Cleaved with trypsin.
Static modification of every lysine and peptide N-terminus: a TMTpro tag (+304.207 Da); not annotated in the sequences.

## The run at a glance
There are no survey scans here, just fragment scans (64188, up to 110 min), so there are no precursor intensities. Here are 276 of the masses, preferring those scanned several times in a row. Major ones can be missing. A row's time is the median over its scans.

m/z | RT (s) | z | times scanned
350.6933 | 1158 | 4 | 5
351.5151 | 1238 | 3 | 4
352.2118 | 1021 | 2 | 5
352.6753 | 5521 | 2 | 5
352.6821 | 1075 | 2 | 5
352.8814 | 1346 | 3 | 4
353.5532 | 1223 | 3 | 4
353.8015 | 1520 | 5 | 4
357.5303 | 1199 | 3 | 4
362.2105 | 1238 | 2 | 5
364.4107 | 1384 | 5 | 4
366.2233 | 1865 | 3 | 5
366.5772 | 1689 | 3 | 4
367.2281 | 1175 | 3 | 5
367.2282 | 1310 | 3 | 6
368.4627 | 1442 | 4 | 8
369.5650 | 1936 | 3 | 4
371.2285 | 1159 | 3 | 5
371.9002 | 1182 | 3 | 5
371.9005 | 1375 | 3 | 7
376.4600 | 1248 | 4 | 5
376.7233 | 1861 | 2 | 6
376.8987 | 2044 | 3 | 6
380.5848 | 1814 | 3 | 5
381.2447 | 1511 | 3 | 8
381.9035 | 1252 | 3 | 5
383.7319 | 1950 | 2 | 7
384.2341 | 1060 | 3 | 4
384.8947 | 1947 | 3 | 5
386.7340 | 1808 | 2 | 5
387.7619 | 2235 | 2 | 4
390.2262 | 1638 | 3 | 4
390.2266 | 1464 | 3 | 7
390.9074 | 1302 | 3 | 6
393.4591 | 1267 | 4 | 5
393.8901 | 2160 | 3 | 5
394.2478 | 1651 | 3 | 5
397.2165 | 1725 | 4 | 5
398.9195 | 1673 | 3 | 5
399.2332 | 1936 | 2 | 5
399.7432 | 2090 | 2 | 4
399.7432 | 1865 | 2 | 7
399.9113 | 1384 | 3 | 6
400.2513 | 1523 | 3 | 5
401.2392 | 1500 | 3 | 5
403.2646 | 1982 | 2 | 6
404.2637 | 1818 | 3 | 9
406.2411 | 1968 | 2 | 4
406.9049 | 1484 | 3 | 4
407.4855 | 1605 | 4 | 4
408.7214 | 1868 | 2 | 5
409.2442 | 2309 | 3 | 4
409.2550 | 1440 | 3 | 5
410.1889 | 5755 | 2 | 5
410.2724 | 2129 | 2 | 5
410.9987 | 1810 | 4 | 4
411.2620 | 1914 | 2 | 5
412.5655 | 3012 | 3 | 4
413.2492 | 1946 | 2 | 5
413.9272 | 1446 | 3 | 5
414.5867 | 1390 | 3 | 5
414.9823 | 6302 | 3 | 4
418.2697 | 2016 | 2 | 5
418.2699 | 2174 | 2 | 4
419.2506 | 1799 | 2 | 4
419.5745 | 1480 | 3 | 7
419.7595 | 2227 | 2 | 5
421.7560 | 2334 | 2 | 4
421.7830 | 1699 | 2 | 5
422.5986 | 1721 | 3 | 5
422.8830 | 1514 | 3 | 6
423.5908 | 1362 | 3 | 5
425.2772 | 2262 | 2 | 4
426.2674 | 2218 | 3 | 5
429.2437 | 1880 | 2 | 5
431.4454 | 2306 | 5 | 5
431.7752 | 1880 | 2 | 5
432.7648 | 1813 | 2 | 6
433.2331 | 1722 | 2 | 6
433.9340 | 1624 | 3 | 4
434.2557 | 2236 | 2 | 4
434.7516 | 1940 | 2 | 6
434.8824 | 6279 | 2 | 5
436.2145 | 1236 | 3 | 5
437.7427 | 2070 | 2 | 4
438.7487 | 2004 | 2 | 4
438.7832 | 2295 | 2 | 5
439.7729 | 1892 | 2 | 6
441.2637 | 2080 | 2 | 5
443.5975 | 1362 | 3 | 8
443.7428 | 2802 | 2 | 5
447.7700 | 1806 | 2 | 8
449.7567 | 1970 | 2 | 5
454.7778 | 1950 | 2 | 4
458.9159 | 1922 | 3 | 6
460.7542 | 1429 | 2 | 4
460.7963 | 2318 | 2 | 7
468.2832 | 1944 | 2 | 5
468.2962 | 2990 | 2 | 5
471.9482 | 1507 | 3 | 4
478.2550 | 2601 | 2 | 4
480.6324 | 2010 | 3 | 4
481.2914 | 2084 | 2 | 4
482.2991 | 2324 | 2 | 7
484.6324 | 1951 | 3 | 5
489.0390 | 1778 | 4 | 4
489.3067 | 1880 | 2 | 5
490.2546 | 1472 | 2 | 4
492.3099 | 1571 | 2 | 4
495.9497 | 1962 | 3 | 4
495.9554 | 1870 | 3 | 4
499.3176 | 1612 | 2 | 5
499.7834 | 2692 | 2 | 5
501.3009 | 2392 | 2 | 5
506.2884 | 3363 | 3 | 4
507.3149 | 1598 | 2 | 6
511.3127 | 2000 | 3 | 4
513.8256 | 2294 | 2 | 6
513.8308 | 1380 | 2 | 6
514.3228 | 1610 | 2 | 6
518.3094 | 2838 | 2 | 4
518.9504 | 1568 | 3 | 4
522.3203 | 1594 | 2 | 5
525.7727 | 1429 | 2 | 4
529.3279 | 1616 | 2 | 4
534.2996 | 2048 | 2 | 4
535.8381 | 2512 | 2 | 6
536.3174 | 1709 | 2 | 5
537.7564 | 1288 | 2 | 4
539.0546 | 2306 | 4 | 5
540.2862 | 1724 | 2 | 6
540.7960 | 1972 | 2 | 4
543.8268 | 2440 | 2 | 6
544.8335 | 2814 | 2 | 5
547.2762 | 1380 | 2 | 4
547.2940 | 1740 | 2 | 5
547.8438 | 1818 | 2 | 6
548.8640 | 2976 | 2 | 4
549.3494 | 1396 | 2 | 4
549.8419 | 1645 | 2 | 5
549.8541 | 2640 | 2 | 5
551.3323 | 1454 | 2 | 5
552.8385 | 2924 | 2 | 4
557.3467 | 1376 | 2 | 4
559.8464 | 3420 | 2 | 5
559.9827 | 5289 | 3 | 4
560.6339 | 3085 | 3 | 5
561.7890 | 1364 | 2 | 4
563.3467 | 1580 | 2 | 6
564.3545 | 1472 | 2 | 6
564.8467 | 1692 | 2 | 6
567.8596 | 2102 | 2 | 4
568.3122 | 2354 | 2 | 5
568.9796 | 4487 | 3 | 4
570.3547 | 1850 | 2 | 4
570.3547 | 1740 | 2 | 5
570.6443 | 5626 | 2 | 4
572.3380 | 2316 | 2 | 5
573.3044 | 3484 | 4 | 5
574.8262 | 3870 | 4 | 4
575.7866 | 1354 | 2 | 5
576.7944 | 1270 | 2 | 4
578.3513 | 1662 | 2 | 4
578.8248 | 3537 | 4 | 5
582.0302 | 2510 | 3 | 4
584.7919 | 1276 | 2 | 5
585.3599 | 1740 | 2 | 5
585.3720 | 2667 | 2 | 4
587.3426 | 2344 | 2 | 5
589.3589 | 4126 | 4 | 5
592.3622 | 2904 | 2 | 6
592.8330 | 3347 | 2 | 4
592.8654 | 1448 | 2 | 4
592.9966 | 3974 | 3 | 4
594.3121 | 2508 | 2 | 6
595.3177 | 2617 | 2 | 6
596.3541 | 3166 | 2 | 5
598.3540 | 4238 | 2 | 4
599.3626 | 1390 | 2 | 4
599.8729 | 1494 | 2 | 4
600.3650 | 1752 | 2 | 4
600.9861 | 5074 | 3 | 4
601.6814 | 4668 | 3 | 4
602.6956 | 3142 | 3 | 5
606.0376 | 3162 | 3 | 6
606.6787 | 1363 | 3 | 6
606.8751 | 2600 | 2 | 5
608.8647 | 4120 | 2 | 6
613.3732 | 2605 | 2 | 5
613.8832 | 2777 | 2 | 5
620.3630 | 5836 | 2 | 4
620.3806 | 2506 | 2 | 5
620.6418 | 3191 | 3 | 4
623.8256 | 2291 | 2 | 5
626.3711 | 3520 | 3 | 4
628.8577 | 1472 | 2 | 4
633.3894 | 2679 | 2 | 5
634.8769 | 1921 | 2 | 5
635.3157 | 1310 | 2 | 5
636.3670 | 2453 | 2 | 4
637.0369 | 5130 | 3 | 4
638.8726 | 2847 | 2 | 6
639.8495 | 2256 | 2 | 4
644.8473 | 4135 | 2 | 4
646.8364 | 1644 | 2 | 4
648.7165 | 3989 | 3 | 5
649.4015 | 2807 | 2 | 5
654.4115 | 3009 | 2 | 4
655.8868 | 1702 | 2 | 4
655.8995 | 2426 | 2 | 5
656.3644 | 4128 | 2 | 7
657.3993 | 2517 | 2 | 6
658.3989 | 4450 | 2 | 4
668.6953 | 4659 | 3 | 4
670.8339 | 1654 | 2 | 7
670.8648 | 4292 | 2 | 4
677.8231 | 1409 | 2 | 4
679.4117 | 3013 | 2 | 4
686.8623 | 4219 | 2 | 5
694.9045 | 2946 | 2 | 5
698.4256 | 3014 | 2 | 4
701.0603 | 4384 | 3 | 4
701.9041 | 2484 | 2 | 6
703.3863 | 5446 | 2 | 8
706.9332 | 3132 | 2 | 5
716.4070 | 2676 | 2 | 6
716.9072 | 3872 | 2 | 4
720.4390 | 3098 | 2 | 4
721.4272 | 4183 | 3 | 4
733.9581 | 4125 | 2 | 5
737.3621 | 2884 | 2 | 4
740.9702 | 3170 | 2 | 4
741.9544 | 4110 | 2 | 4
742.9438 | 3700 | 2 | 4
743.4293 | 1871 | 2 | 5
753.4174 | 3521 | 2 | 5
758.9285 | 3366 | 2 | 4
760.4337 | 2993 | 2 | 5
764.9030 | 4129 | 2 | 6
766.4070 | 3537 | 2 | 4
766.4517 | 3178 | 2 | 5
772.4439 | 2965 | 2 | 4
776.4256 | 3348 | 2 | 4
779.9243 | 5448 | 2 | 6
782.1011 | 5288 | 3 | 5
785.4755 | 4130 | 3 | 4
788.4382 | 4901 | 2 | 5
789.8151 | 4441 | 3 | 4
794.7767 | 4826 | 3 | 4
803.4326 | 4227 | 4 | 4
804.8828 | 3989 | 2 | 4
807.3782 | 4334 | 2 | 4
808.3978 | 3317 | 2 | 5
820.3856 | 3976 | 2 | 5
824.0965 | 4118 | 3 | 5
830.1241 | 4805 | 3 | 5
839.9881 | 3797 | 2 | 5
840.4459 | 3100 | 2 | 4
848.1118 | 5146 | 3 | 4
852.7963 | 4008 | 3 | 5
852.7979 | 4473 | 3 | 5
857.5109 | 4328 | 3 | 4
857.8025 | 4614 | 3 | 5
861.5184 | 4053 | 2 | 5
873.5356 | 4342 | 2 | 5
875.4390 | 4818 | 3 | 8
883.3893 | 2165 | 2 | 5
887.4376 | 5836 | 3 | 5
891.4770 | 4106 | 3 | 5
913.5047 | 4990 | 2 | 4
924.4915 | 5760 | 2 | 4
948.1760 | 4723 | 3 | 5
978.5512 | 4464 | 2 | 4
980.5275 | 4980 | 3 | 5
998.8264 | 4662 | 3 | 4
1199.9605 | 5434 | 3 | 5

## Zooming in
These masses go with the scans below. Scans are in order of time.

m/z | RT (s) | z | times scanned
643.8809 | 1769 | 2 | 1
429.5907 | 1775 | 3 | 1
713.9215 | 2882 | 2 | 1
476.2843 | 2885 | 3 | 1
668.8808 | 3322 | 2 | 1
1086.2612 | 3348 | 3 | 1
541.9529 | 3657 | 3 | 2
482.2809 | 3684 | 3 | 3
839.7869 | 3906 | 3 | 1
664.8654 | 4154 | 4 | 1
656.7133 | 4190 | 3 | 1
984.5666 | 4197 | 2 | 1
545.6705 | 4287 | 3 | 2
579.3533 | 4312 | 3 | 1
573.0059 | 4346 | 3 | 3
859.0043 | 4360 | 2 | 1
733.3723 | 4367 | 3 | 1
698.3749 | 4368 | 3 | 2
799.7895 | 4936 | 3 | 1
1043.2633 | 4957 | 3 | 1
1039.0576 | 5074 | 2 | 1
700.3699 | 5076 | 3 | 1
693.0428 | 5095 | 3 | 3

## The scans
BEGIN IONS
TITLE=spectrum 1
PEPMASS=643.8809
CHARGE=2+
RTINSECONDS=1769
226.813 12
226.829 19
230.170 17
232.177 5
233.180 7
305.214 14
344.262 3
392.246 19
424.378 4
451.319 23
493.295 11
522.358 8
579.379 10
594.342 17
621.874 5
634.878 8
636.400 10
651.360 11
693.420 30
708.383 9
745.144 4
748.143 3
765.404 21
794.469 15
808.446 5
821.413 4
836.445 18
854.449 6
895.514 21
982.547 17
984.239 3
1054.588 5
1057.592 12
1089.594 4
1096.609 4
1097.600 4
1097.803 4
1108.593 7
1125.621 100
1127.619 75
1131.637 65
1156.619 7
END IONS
Sequence: STTGGGAK
Match probability: 99%
Labelled peaks: 451.319 (y1) | 522.358 (y2) | 579.379 (y3) | 636.400 (y4) | 693.420 (y5) | 794.469 (y6) | 895.514 (y7) | 392.246 (b1) | 493.295 (b2) | 594.342 (b3) | 651.360 (b4) | 708.383 (b5) | 765.404 (b6) | 836.445 (b7) | 808.446 (a7) | 634.878 (prec-H2O++) | 305.214 (tag ion)

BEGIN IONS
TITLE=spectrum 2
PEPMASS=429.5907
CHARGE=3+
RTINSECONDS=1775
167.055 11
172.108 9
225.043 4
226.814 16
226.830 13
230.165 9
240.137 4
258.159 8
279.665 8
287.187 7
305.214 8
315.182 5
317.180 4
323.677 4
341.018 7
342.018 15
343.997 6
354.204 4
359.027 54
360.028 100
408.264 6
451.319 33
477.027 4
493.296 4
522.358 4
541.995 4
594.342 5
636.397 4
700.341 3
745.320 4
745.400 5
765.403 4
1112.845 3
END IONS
Same neutral mass as scan 1, at another charge and at about the same time. Shared peaks include scan 1's b2, b3, b6, y1, y2 and y4.
Sequence: STTGGGAK
Match probability: 90%
Labelled peaks: 451.319 (y1) | 522.358 (y2) | 636.397 (y4) | 493.296 (b2) | 594.342 (b3) | 765.403 (b6) | 305.214 (tag ion)

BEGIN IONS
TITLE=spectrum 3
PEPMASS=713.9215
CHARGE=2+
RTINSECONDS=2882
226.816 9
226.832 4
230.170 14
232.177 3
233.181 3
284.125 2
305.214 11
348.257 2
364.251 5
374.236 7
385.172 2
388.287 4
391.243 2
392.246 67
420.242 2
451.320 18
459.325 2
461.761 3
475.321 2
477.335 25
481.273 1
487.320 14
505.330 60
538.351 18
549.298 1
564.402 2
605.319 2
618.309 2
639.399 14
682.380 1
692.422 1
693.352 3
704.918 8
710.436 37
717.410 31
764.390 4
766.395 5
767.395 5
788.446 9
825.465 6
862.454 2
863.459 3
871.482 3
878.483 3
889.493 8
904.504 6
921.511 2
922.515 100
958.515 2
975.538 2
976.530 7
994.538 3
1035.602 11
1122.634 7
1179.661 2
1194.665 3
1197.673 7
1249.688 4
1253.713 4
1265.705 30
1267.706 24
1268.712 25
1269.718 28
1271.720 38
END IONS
Sequence: SIPDATSK
Match probability: 99%
Labelled peaks: 451.320 (y1) | 538.351 (y2) | 639.399 (y3) | 710.436 (y4) | 825.465 (y5) | 922.515 (y6) | 461.761 (y6++) | 1035.602 (y7) | 392.246 (b1) | 505.330 (b2) | 717.410 (b4) | 788.446 (b5) | 889.493 (b6) | 976.530 (b7) | 692.422 (y4-H2O) | 904.504 (y6-H2O) | 487.320 (b2-H2O) | 871.482 (b6-H2O) | 958.515 (b7-H2O) | 364.251 (a1) | 477.335 (a2) | 704.918 (prec-H2O++) | 284.125 (PDA internal) | 385.172 (PDAT internal) | 305.214 (tag ion)

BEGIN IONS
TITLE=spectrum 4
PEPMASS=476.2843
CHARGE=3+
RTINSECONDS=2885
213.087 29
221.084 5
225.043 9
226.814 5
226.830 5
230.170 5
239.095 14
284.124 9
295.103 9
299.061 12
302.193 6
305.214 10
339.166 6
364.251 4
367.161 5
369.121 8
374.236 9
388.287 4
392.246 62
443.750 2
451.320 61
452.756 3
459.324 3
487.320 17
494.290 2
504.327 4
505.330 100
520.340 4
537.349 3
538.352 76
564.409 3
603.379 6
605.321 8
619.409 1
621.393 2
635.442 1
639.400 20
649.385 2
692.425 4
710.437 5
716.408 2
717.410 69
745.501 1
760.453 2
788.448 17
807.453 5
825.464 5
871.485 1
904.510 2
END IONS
Same neutral mass as scan 3, at another charge and at about the same time. The peaks in common include that scan's b2, b4, b5, y1, y2, y3, y4 and y5.
Sequence: SIPDATSK
Match probability: 99%
Labelled peaks: 451.320 (y1) | 538.352 (y2) | 639.400 (y3) | 710.437 (y4) | 825.464 (y5) | 392.246 (b1) | 505.330 (b2) | 717.410 (b4) | 788.448 (b5) | 520.340 (y2-H2O) | 621.393 (y3-H2O) | 692.425 (y4-H2O) | 807.453 (y5-H2O) | 904.510 (y6-H2O) | 452.756 (y6-H2O++) | 487.320 (b2-H2O) | 871.485 (b6-H2O) | 364.251 (a1) | 760.453 (a5) | 213.087 (PD internal) | 284.124 (PDA internal) | 305.214 (tag ion)

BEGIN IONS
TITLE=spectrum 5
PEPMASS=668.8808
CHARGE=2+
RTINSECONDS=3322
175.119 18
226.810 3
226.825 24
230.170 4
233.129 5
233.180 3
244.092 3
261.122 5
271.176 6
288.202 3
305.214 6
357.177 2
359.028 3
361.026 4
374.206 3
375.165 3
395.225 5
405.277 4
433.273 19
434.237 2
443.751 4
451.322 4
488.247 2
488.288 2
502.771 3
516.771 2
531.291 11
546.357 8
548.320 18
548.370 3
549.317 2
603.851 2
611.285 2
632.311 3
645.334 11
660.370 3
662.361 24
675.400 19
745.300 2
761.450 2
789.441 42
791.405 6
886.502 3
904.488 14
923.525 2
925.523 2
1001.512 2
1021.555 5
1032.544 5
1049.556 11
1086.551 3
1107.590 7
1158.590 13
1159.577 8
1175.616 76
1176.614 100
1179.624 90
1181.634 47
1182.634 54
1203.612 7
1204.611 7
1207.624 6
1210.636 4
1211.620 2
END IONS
Sequence: QLENPYIR
Match probability: 99%
Labelled peaks: 175.119 (y1) | 288.202 (y2) | 548.320 (y4) | 662.361 (y5) | 791.405 (y6) | 904.488 (y7) | 433.273 (b1) | 546.357 (b2) | 675.400 (b3) | 789.441 (b4) | 886.502 (b5) | 1049.556 (b6) | 271.176 (y2-NH3) | 434.237 (y3-NH3) | 531.291 (y4-NH3) | 645.334 (y5-NH3) | 1032.544 (b6-NH3) | 405.277 (a1) | 761.450 (a4) | 660.370 (prec-NH3++) | 357.177 (LEN internal) | 374.206 (PYI internal) | 375.165 (NPY internal) | 488.247 (NPYI internal) | 305.214 (tag ion)

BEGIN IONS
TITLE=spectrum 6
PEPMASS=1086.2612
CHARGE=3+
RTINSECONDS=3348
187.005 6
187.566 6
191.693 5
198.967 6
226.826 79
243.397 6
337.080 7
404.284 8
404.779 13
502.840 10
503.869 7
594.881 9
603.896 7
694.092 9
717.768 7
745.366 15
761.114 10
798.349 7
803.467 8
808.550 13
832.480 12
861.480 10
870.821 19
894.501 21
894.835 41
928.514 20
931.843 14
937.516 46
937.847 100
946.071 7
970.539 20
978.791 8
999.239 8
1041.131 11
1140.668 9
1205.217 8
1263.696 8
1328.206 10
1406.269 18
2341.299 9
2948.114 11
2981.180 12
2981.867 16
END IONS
Sequence: not identified

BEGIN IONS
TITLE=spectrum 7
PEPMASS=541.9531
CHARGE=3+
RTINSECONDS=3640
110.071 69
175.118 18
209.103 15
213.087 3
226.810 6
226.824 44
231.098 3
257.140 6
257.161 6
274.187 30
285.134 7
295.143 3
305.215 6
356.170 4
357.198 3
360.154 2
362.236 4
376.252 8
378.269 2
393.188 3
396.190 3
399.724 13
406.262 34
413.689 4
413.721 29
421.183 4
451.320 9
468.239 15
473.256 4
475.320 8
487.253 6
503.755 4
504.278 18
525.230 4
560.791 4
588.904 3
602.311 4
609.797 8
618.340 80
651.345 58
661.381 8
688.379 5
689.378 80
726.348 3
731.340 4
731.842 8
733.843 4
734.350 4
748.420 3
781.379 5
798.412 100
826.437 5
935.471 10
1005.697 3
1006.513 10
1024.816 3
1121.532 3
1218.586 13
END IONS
Sequence: TPDAHFFTEVR
Match probability: 99%
Labelled peaks: 175.118 (y1) | 274.187 (y2) | 504.278 (y4) | 651.345 (y5) | 798.412 (y6) | 935.471 (y7) | 468.239 (y7++) | 1006.513 (y8) | 503.755 (y8++) | 1121.532 (y9) | 1218.586 (y10) | 609.797 (y10++) | 406.262 (b1) | 618.340 (b3) | 689.378 (b4) | 826.437 (b5) | 413.721 (b5++) | 487.253 (b6++) | 560.791 (b7++) | 257.161 (y2-NH3) | 781.379 (y6-NH3) | 602.311 (b8-H2O++) | 378.269 (a1) | 475.320 (a2) | 661.381 (a4) | 209.103 (AH internal) | 213.087 (PD internal) | 231.098 (TE internal) | 257.140 (HF-CO internal) | 285.134 (HF internal) | 295.143 (FF internal) | 356.170 (AHF internal) | 396.190 (FFT internal) | 421.183 (PDAH internal) | 525.230 (FFTE internal) | 110.071 (immonium H) | 305.215 (tag ion)

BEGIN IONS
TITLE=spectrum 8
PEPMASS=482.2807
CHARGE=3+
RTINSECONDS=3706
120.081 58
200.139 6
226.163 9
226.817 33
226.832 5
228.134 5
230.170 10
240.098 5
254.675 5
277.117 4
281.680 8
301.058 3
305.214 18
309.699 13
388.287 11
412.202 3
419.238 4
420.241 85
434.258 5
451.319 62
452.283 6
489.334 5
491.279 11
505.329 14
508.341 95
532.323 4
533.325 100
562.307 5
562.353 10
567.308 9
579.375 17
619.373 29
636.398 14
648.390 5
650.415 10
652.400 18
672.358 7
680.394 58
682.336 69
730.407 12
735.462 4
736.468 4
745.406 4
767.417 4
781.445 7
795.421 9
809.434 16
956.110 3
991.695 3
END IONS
Sequence: DLFEQGK
Match probability: 95%
Labelled peaks: 451.319 (y1) | 226.163 (y1++) | 508.341 (y2) | 254.675 (y2++) | 636.398 (y3) | 420.241 (b1) | 533.325 (b2) | 680.394 (b3) | 809.434 (b4) | 619.373 (y3-NH3) | 505.329 (a2) | 652.400 (a3) | 781.445 (a4) | 277.117 (FE internal) | 120.081 (immonium F) | 305.214 (tag ion)

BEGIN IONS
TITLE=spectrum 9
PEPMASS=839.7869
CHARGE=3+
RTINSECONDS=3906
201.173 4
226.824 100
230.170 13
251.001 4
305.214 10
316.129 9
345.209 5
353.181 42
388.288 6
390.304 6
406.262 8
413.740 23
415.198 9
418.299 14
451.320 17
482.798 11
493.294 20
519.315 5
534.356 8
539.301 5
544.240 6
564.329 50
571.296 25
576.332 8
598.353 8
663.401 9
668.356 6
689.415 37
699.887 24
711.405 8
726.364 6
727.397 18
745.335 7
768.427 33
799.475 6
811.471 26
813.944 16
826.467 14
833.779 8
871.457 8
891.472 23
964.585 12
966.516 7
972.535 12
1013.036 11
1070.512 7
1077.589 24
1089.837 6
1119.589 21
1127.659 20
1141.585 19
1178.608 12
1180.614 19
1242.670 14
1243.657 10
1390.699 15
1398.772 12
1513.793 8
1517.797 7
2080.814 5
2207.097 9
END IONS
Sequence: TSPVSDLDGVDYPKPYR
Match probability: 99%
Labelled peaks: 964.585 (y5) | 482.798 (y5++) | 1127.659 (y6) | 564.329 (y6++) | 1242.670 (y7) | 1398.772 (y9) | 699.887 (y9++) | 1513.793 (y10) | 813.944 (y11++) | 871.457 (y12++) | 1013.036 (y15++) | 406.262 (b1) | 493.294 (b2) | 689.415 (b4) | 891.472 (b6) | 1119.589 (b8) | 1390.699 (b11) | 833.779 (prec-H2O+++) | 305.214 (tag ion)

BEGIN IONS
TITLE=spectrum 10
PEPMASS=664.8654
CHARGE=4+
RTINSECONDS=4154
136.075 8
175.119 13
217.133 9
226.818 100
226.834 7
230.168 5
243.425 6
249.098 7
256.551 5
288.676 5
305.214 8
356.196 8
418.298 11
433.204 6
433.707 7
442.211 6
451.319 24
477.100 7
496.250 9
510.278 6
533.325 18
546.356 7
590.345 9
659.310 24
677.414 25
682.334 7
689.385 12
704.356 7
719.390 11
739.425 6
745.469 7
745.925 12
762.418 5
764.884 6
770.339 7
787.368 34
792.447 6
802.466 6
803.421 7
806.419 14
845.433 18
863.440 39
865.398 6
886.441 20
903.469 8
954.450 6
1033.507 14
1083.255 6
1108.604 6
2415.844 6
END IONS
Sequence: unassigned
Seems to contain ions of: LDGESGPFVQYSYAR [z=3] - 175.119 (y1) | 496.250 (y4) | 533.325 (b2) | 590.345 (b3) | 659.310 (y5) | 719.390 (b4) | 787.368 (y6) | 806.419 (b5) | 863.440 (b6) | 886.441 (y7) | 1033.507 (y8)

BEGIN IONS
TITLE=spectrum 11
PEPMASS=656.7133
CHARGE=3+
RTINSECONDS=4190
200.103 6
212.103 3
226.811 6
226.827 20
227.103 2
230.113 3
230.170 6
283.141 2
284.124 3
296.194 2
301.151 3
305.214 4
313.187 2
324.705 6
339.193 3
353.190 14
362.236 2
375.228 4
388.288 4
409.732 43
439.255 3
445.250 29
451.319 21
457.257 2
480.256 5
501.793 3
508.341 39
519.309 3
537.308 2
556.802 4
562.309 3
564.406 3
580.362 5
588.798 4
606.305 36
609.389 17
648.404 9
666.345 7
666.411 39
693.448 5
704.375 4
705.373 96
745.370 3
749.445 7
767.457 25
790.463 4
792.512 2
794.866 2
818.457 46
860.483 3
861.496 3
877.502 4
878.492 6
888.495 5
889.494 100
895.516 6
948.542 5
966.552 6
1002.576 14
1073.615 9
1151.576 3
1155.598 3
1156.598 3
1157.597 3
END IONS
Sequence: GEDVLAIAQTGTGK
Match probability: 99%
Labelled peaks: 451.319 (y1) | 508.341 (y2) | 609.389 (y3) | 666.411 (y4) | 767.457 (y5) | 895.516 (y6) | 966.552 (y7) | 362.236 (b1) | 606.305 (b3) | 705.373 (b4) | 818.457 (b5) | 889.494 (b6) | 1002.576 (b7) | 1073.615 (b8) | 296.194 (y3-H2O++) | 648.404 (y4-H2O) | 324.705 (y4-H2O++) | 749.445 (y5-H2O) | 375.228 (y5-H2O++) | 877.502 (y6-H2O) | 878.492 (y6-NH3) | 439.255 (y6-H2O++) | 948.542 (y7-H2O) | 790.463 (a5) | 861.496 (a6) | 200.103 (AQ internal) | 212.103 (QT-H2O internal) | 230.113 (QT internal) | 283.141 (AQT-H2O internal) | 301.151 (AQT internal) | 313.187 (IAQ internal) | 305.214 (tag ion)

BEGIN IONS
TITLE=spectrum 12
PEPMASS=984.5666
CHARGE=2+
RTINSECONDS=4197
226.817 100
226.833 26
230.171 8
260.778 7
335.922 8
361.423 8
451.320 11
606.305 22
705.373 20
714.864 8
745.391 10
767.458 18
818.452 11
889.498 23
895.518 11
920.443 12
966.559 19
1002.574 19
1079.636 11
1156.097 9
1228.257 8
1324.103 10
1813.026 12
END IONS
Same neutral mass as scan 11, at another charge and at about the same time. Shared peaks include scan 11's b4, b5, b6, b7, y1, y5, y6 and y7.
Sequence: GEDVLAIAQTGTGK
Match probability: 99%
Labelled peaks: 451.320 (y1) | 767.458 (y5) | 895.518 (y6) | 966.559 (y7) | 1079.636 (y8) | 606.305 (b3) | 705.373 (b4) | 818.452 (b5) | 889.498 (b6) | 1002.574 (b7)

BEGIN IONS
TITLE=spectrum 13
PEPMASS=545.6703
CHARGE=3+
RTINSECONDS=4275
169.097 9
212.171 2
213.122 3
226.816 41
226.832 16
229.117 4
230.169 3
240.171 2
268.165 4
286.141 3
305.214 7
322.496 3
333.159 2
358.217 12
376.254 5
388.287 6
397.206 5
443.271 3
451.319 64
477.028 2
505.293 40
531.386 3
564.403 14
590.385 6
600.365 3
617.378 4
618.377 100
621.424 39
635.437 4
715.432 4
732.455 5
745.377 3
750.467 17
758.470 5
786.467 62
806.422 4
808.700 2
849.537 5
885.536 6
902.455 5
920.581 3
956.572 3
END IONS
Sequence: AEIPAVEGLK
Match probability: 99%
Labelled peaks: 451.319 (y1) | 564.403 (y2) | 621.424 (y3) | 750.467 (y4) | 849.537 (y5) | 920.581 (y6) | 376.254 (b1) | 505.293 (b2) | 618.377 (b3) | 715.432 (b4) | 786.467 (b5) | 885.536 (b6) | 732.455 (y4-H2O) | 600.365 (b3-H2O) | 590.385 (a3) | 758.470 (a5) | 169.097 (PA internal) | 229.117 (VE internal) | 268.165 (PAV internal) | 286.141 (VEG internal) | 397.206 (PAVE internal) | 305.214 (tag ion)

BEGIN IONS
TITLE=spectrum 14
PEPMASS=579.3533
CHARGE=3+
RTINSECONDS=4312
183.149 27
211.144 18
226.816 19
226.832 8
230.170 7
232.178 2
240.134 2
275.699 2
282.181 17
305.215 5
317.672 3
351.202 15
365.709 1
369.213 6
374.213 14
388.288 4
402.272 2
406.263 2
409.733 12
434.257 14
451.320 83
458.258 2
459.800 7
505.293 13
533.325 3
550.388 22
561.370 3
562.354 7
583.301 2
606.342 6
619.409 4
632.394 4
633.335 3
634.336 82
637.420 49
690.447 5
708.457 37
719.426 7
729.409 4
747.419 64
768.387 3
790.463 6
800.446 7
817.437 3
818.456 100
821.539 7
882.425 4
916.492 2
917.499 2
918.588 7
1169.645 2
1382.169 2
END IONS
Sequence: EAELAPLASVK
Match probability: 99%
Labelled peaks: 451.320 (y1) | 550.388 (y2) | 275.699 (y2++) | 637.420 (y3) | 708.457 (y4) | 821.539 (y5) | 918.588 (y6) | 459.800 (y6++) | 434.257 (b1) | 505.293 (b2) | 634.336 (b3) | 747.419 (b4) | 818.456 (b5) | 619.409 (y3-H2O) | 690.447 (y4-H2O) | 402.272 (y5-H2O++) | 729.409 (b4-H2O) | 800.446 (b5-H2O) | 406.263 (a1) | 606.342 (a3) | 719.426 (a4) | 790.463 (a5) | 183.149 (PL-CO internal) | 211.144 (PL internal) | 282.181 (LAP internal) | 369.213 (PLAS internal) | 305.215 (tag ion)

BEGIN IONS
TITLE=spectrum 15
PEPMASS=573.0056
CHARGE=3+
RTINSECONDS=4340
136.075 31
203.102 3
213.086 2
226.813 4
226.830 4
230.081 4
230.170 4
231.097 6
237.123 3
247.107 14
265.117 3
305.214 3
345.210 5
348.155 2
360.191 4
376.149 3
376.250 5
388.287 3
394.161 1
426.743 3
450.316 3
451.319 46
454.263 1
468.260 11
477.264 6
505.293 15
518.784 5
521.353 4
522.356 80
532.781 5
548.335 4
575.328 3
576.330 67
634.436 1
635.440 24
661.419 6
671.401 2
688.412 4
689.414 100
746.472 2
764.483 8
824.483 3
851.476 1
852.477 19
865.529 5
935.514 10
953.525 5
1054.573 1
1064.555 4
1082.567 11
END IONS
Sequence: AEALYTEIAK
Match probability: 99%
Labelled peaks: 451.319 (y1) | 522.356 (y2) | 635.440 (y3) | 764.483 (y4) | 865.529 (y5) | 376.250 (b1) | 505.293 (b2) | 576.330 (b3) | 689.414 (b4) | 852.477 (b5) | 953.525 (b6) | 1082.567 (b7) | 746.472 (y4-H2O) | 671.401 (b4-H2O) | 935.514 (b6-H2O) | 1064.555 (b7-H2O) | 548.335 (a3) | 661.419 (a4) | 824.483 (a5) | 1054.573 (a7) | 203.102 (TE-CO internal) | 213.086 (TE-H2O internal) | 231.097 (TE internal) | 237.123 (YT-CO internal) | 247.107 (YT-H2O internal) | 265.117 (YT internal) | 376.149 (YTE-H2O internal) | 394.161 (YTE internal) | 136.075 (immonium Y) | 305.214 (tag ion)

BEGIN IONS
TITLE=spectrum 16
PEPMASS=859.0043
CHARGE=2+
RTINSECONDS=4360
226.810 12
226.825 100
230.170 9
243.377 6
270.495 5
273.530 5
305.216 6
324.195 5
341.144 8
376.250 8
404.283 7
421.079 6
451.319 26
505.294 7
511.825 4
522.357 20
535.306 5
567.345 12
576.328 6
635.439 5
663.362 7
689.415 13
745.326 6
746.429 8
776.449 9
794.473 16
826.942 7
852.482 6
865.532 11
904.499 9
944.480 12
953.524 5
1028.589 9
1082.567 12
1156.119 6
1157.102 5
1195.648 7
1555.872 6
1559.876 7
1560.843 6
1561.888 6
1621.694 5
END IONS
The same neutral mass as scan 15, at another charge and at about the same time. The peaks in common include scan 15's b4, b5, b6, b7, y1, y2, y3 and y5.
Sequence: AEALYTEIAK
Match probability: 99%
Labelled peaks: 451.319 (y1) | 522.357 (y2) | 635.439 (y3) | 865.532 (y5) | 1028.589 (y6) | 376.250 (b1) | 505.294 (b2) | 576.328 (b3) | 689.415 (b4) | 852.482 (b5) | 953.524 (b6) | 1082.567 (b7) | 1195.648 (b8) | 305.216 (tag ion)

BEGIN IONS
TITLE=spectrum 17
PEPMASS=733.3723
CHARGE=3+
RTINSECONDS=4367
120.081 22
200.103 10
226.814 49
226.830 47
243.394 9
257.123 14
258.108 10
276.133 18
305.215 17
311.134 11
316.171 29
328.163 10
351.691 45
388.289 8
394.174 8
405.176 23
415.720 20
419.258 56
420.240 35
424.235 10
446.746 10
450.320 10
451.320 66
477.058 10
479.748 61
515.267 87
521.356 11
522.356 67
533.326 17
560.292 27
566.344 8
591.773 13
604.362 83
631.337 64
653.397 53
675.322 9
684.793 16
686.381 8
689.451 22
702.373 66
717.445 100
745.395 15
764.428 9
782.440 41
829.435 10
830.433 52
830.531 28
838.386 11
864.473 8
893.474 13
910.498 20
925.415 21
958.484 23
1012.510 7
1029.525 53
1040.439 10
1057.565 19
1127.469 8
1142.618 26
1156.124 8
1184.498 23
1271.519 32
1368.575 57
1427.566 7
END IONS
Sequence: N[+0.9840]LALLPSGSDSYDTFHR
Match probability: 98%
Labelled peaks: 560.292 (y4) | 675.322 (y5) | 838.386 (y6) | 925.415 (y7) | 1040.439 (y8) | 1127.469 (y9) | 1184.498 (y10) | 1271.519 (y11) | 1368.575 (y12) | 684.793 (y12++) | 420.240 (b1) | 533.326 (b2) | 604.362 (b3) | 717.445 (b4) | 830.531 (b5) | 1012.510 (b16++) | 689.451 (a4) | 120.081 (immonium F) | 305.215 (tag ion)

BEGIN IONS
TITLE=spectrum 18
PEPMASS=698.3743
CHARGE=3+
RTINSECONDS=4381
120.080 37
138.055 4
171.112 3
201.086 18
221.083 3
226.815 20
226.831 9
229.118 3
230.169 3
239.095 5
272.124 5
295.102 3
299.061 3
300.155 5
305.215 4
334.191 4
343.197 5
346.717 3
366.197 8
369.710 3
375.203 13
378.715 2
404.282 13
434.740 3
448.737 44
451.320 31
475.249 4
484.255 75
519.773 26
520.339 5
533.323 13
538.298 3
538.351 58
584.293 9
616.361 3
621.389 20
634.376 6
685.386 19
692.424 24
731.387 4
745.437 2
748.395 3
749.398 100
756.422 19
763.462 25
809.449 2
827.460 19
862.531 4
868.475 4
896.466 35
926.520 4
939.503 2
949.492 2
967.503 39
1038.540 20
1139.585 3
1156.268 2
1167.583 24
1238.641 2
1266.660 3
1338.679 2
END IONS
Sequence: VETDFAAEVAAM[+15.9949]SK
Match probability: 99%
Labelled peaks: 451.320 (y1) | 538.351 (y2) | 685.386 (y3) | 343.197 (y3++) | 756.422 (y4) | 378.715 (y4++) | 827.460 (y5) | 926.520 (y6) | 404.282 (b1) | 533.323 (b2) | 634.376 (b3) | 749.398 (b4) | 896.466 (b5) | 967.503 (b6) | 1038.540 (b7) | 1167.583 (b8) | 1266.660 (b9) | 520.339 (y2-H2O) | 621.389 (y3-CH4SO) | 334.191 (y3-H2O++) | 692.424 (y4-CH4SO) | 346.717 (y4-CH4SO++) | 369.710 (y4-H2O++) | 763.462 (y5-CH4SO) | 809.449 (y5-H2O) | 862.531 (y6-CH4SO) | 519.773 (y7-NH3++) | 616.361 (b3-H2O) | 731.387 (b4-H2O) | 949.492 (b6-H2O) | 868.475 (a5) | 939.503 (a6) | 1139.585 (a8) | 171.112 (VA internal) | 201.086 (AE internal) | 229.118 (EV internal) | 272.124 (AAE internal) | 300.155 (AEV internal) | 120.080 (immonium F) | 305.215 (tag ion)

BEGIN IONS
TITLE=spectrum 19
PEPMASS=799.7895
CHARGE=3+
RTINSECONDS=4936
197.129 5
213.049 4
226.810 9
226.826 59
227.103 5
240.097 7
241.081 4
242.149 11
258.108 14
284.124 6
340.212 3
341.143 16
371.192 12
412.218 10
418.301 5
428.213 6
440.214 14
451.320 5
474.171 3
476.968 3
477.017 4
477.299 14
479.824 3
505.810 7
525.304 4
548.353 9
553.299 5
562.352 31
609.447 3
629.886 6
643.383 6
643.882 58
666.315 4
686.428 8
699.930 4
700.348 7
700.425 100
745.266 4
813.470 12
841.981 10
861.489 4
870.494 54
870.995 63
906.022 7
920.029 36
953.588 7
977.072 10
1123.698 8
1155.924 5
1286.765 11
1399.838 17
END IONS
Sequence: TKDGIYLPEGGVIQEIG
Match probability: 99%
Labelled peaks: 953.588 (b3) | 477.299 (b3++) | 505.810 (b4++) | 1123.698 (b5) | 562.352 (b5++) | 1286.765 (b6) | 643.882 (b6++) | 1399.838 (b7) | 700.425 (b7++) | 813.470 (b9++) | 841.981 (b10++) | 870.494 (b11++) | 920.029 (b12++) | 428.213 (y4-H2O) | 861.489 (b11-H2O++) | 227.103 (PE internal) | 240.097 (QE-H2O internal) | 242.149 (IQ internal) | 258.108 (QE internal) | 284.124 (PEG internal) | 341.143 (PEGG internal) | 371.192 (IQE internal) | 440.214 (PEGGV internal) | 553.299 (PEGGVI internal) | 870.995 (b11++ 13C)

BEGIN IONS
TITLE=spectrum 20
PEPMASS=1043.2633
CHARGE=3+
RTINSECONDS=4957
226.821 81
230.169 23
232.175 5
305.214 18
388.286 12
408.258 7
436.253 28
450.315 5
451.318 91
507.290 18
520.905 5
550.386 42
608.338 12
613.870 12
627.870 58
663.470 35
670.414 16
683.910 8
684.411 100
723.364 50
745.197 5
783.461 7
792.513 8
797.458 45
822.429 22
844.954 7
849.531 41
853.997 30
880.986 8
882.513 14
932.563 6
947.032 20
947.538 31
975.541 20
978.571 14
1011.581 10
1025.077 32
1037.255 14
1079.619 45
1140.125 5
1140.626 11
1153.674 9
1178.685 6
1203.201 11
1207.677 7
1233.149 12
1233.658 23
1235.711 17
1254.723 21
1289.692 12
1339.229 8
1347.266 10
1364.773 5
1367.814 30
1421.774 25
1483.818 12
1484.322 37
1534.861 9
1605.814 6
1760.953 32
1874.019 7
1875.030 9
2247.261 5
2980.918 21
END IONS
Sequence: MATDVKLPELGEGVTEGELVK
Match probability: 99%
Labelled peaks: 451.318 (y1) | 550.386 (y2) | 663.470 (y3) | 792.513 (y4) | 849.531 (y5) | 978.571 (y6) | 1079.619 (y7) | 1178.685 (y8) | 1235.711 (y9) | 1421.774 (y11) | 1534.861 (y12) | 1760.953 (y14) | 880.986 (y14++) | 1874.019 (y15) | 1153.674 (y16++) | 1203.201 (y17++) | 436.253 (b1) | 507.290 (b2) | 608.338 (b3) | 723.364 (b4) | 822.429 (b5) | 1254.723 (b6) | 627.870 (b6++) | 1367.814 (b7) | 684.411 (b7++) | 797.458 (b9++) | 853.997 (b10++) | 882.513 (b11++) | 947.032 (b12++) | 975.541 (b13++) | 1025.077 (b14++) | 1140.125 (b16++) | 1233.149 (b18++) | 1289.692 (b19++) | 1339.229 (b20++) | 1875.030 (b12-H2O) | 408.258 (a1) | 1037.255 (prec-H2O+++) | 305.214 (tag ion) | 947.538 (b12++ 13C) | 1140.626 (b16++ 13C) | 1233.658 (b18++ 13C)

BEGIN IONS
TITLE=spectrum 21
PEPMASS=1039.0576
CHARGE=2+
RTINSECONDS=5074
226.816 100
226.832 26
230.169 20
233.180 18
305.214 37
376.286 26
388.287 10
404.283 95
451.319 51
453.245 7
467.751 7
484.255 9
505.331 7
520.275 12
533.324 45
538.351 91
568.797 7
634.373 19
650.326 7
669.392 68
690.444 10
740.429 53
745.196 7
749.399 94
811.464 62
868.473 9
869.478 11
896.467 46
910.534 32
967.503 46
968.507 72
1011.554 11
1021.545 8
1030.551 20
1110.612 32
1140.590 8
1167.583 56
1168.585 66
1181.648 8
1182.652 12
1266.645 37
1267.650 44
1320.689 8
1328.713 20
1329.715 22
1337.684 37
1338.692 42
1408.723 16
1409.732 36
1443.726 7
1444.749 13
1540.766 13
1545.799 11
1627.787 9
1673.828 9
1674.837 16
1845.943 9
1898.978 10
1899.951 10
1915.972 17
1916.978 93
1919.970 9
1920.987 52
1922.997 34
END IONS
Compared with scan 18, this peptide measures about 16.00 Da lighter. The peaks in common include that scan's b3, b4, b5, b6, b8, b9, y1 and y2. Shifted by that mass: scan 18's y3 to 669.392, y4 to 740.429, y5 to 811.464, y6 to 910.534.
Sequence: VETDFAAEVAAMSK
Match probability: 99%
Labelled peaks: 451.319 (y1) | 538.351 (y2) | 669.392 (y3) | 740.429 (y4) | 811.464 (y5) | 910.534 (y6) | 1110.612 (y8) | 1181.648 (y9) | 1328.713 (y10) | 1673.828 (y13) | 404.283 (b1) | 533.324 (b2) | 634.373 (b3) | 749.399 (b4) | 896.467 (b5) | 967.503 (b6) | 1167.583 (b8) | 1266.645 (b9) | 1337.684 (b10) | 1408.723 (b11) | 376.286 (a1) | 505.331 (a2) | 868.473 (a5) | 1030.551 (prec-NH3++) | 305.214 (tag ion) | 1168.585 (b8 13C) | 1182.652 (y9 13C) | 1267.650 (b9 13C) | 1329.715 (y10 13C) | 1338.692 (b10 13C) | 1674.837 (y13 13C)

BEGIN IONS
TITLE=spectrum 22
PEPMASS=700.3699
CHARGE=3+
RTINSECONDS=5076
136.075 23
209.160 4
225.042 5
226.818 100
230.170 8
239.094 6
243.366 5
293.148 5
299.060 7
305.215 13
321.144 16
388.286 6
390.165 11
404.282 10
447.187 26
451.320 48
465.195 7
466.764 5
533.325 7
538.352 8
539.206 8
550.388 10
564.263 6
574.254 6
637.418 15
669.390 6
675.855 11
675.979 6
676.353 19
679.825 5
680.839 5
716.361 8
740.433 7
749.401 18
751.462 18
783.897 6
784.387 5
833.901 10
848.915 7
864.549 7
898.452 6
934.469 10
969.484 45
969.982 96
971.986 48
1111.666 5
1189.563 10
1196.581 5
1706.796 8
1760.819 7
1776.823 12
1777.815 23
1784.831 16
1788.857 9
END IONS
Relative to scan 21, the neutral mass is about 21.99 Da heavier. The peaks in common include that scan's b1, b2, b4, y1, y2, y3 and y4. Moved by the same mass: that scan's b8 to 1189.563.
Sequence: VETDFAAEVAAMSK, carrying a sodium ion in place of a proton (+21.982 Da) at an undetermined site
Match probability: 90%
Labelled peaks: 451.320 (y1) | 538.352 (y2) | 669.390 (y3) | 740.433 (y4) | 675.855 (y10++) | 783.897 (y12++) | 404.282 (b1) | 533.325 (b2) | 749.401 (b4) | 1189.563 (b8) | 305.215 (tag ion)

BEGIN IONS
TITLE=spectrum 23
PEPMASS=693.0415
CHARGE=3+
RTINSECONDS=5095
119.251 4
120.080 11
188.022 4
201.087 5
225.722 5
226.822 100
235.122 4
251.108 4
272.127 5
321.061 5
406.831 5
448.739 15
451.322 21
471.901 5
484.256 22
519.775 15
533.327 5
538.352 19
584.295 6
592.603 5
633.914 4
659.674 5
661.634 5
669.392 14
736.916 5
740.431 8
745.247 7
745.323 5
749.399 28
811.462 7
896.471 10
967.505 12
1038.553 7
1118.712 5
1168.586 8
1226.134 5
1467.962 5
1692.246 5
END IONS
Same neutral mass as scan 21, in a different charge state and at about the same time. Recurring here: that scan's b4, b5, b6, y1, y2, y3, y4 and y5.
Sequence: VETDFAAEVAAMSK
Match probability: 99%
Labelled peaks: 451.322 (y1) | 538.352 (y2) | 669.392 (y3) | 740.431 (y4) | 811.462 (y5) | 533.327 (b2) | 749.399 (b4) | 896.471 (b5) | 967.505 (b6) | 1038.553 (b7) | 272.127 (AAE internal) | 120.080 (immonium F)

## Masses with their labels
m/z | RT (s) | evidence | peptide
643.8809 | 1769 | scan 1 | STTGGGAK
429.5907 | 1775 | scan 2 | STTGGGAK
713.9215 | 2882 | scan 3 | SIPDATSK
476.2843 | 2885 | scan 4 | SIPDATSK
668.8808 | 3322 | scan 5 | QLENPYIR
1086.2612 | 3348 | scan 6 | unassigned
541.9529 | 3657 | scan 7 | TPDAHFFTEVR
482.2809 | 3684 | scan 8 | DLFEQGK
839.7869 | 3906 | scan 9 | TSPVSDLDGVDYPKPYR
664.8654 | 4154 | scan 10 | unassigned
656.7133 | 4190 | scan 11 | GEDVLAIAQTGTGK
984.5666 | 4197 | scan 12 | GEDVLAIAQTGTGK
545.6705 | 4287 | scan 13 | AEIPAVEGLK
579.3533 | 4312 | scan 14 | EAELAPLASVK
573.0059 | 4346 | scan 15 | AEALYTEIAK
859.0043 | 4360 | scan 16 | AEALYTEIAK
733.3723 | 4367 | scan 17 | N[+0.9840]LALLPSGSDSYDTFHR
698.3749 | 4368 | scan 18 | VETDFAAEVAAM[+15.9949]SK
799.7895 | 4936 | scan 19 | TKDGIYLPEGGVIQEIG
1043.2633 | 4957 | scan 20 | MATDVKLPELGEGVTEGELVK
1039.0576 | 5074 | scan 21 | VETDFAAEVAAMSK
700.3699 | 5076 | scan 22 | VETDFAAEVAAMSK with a sodium ion in place of a proton (+21.982 Da); the site is not settled
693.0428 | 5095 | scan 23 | VETDFAAEVAAMSK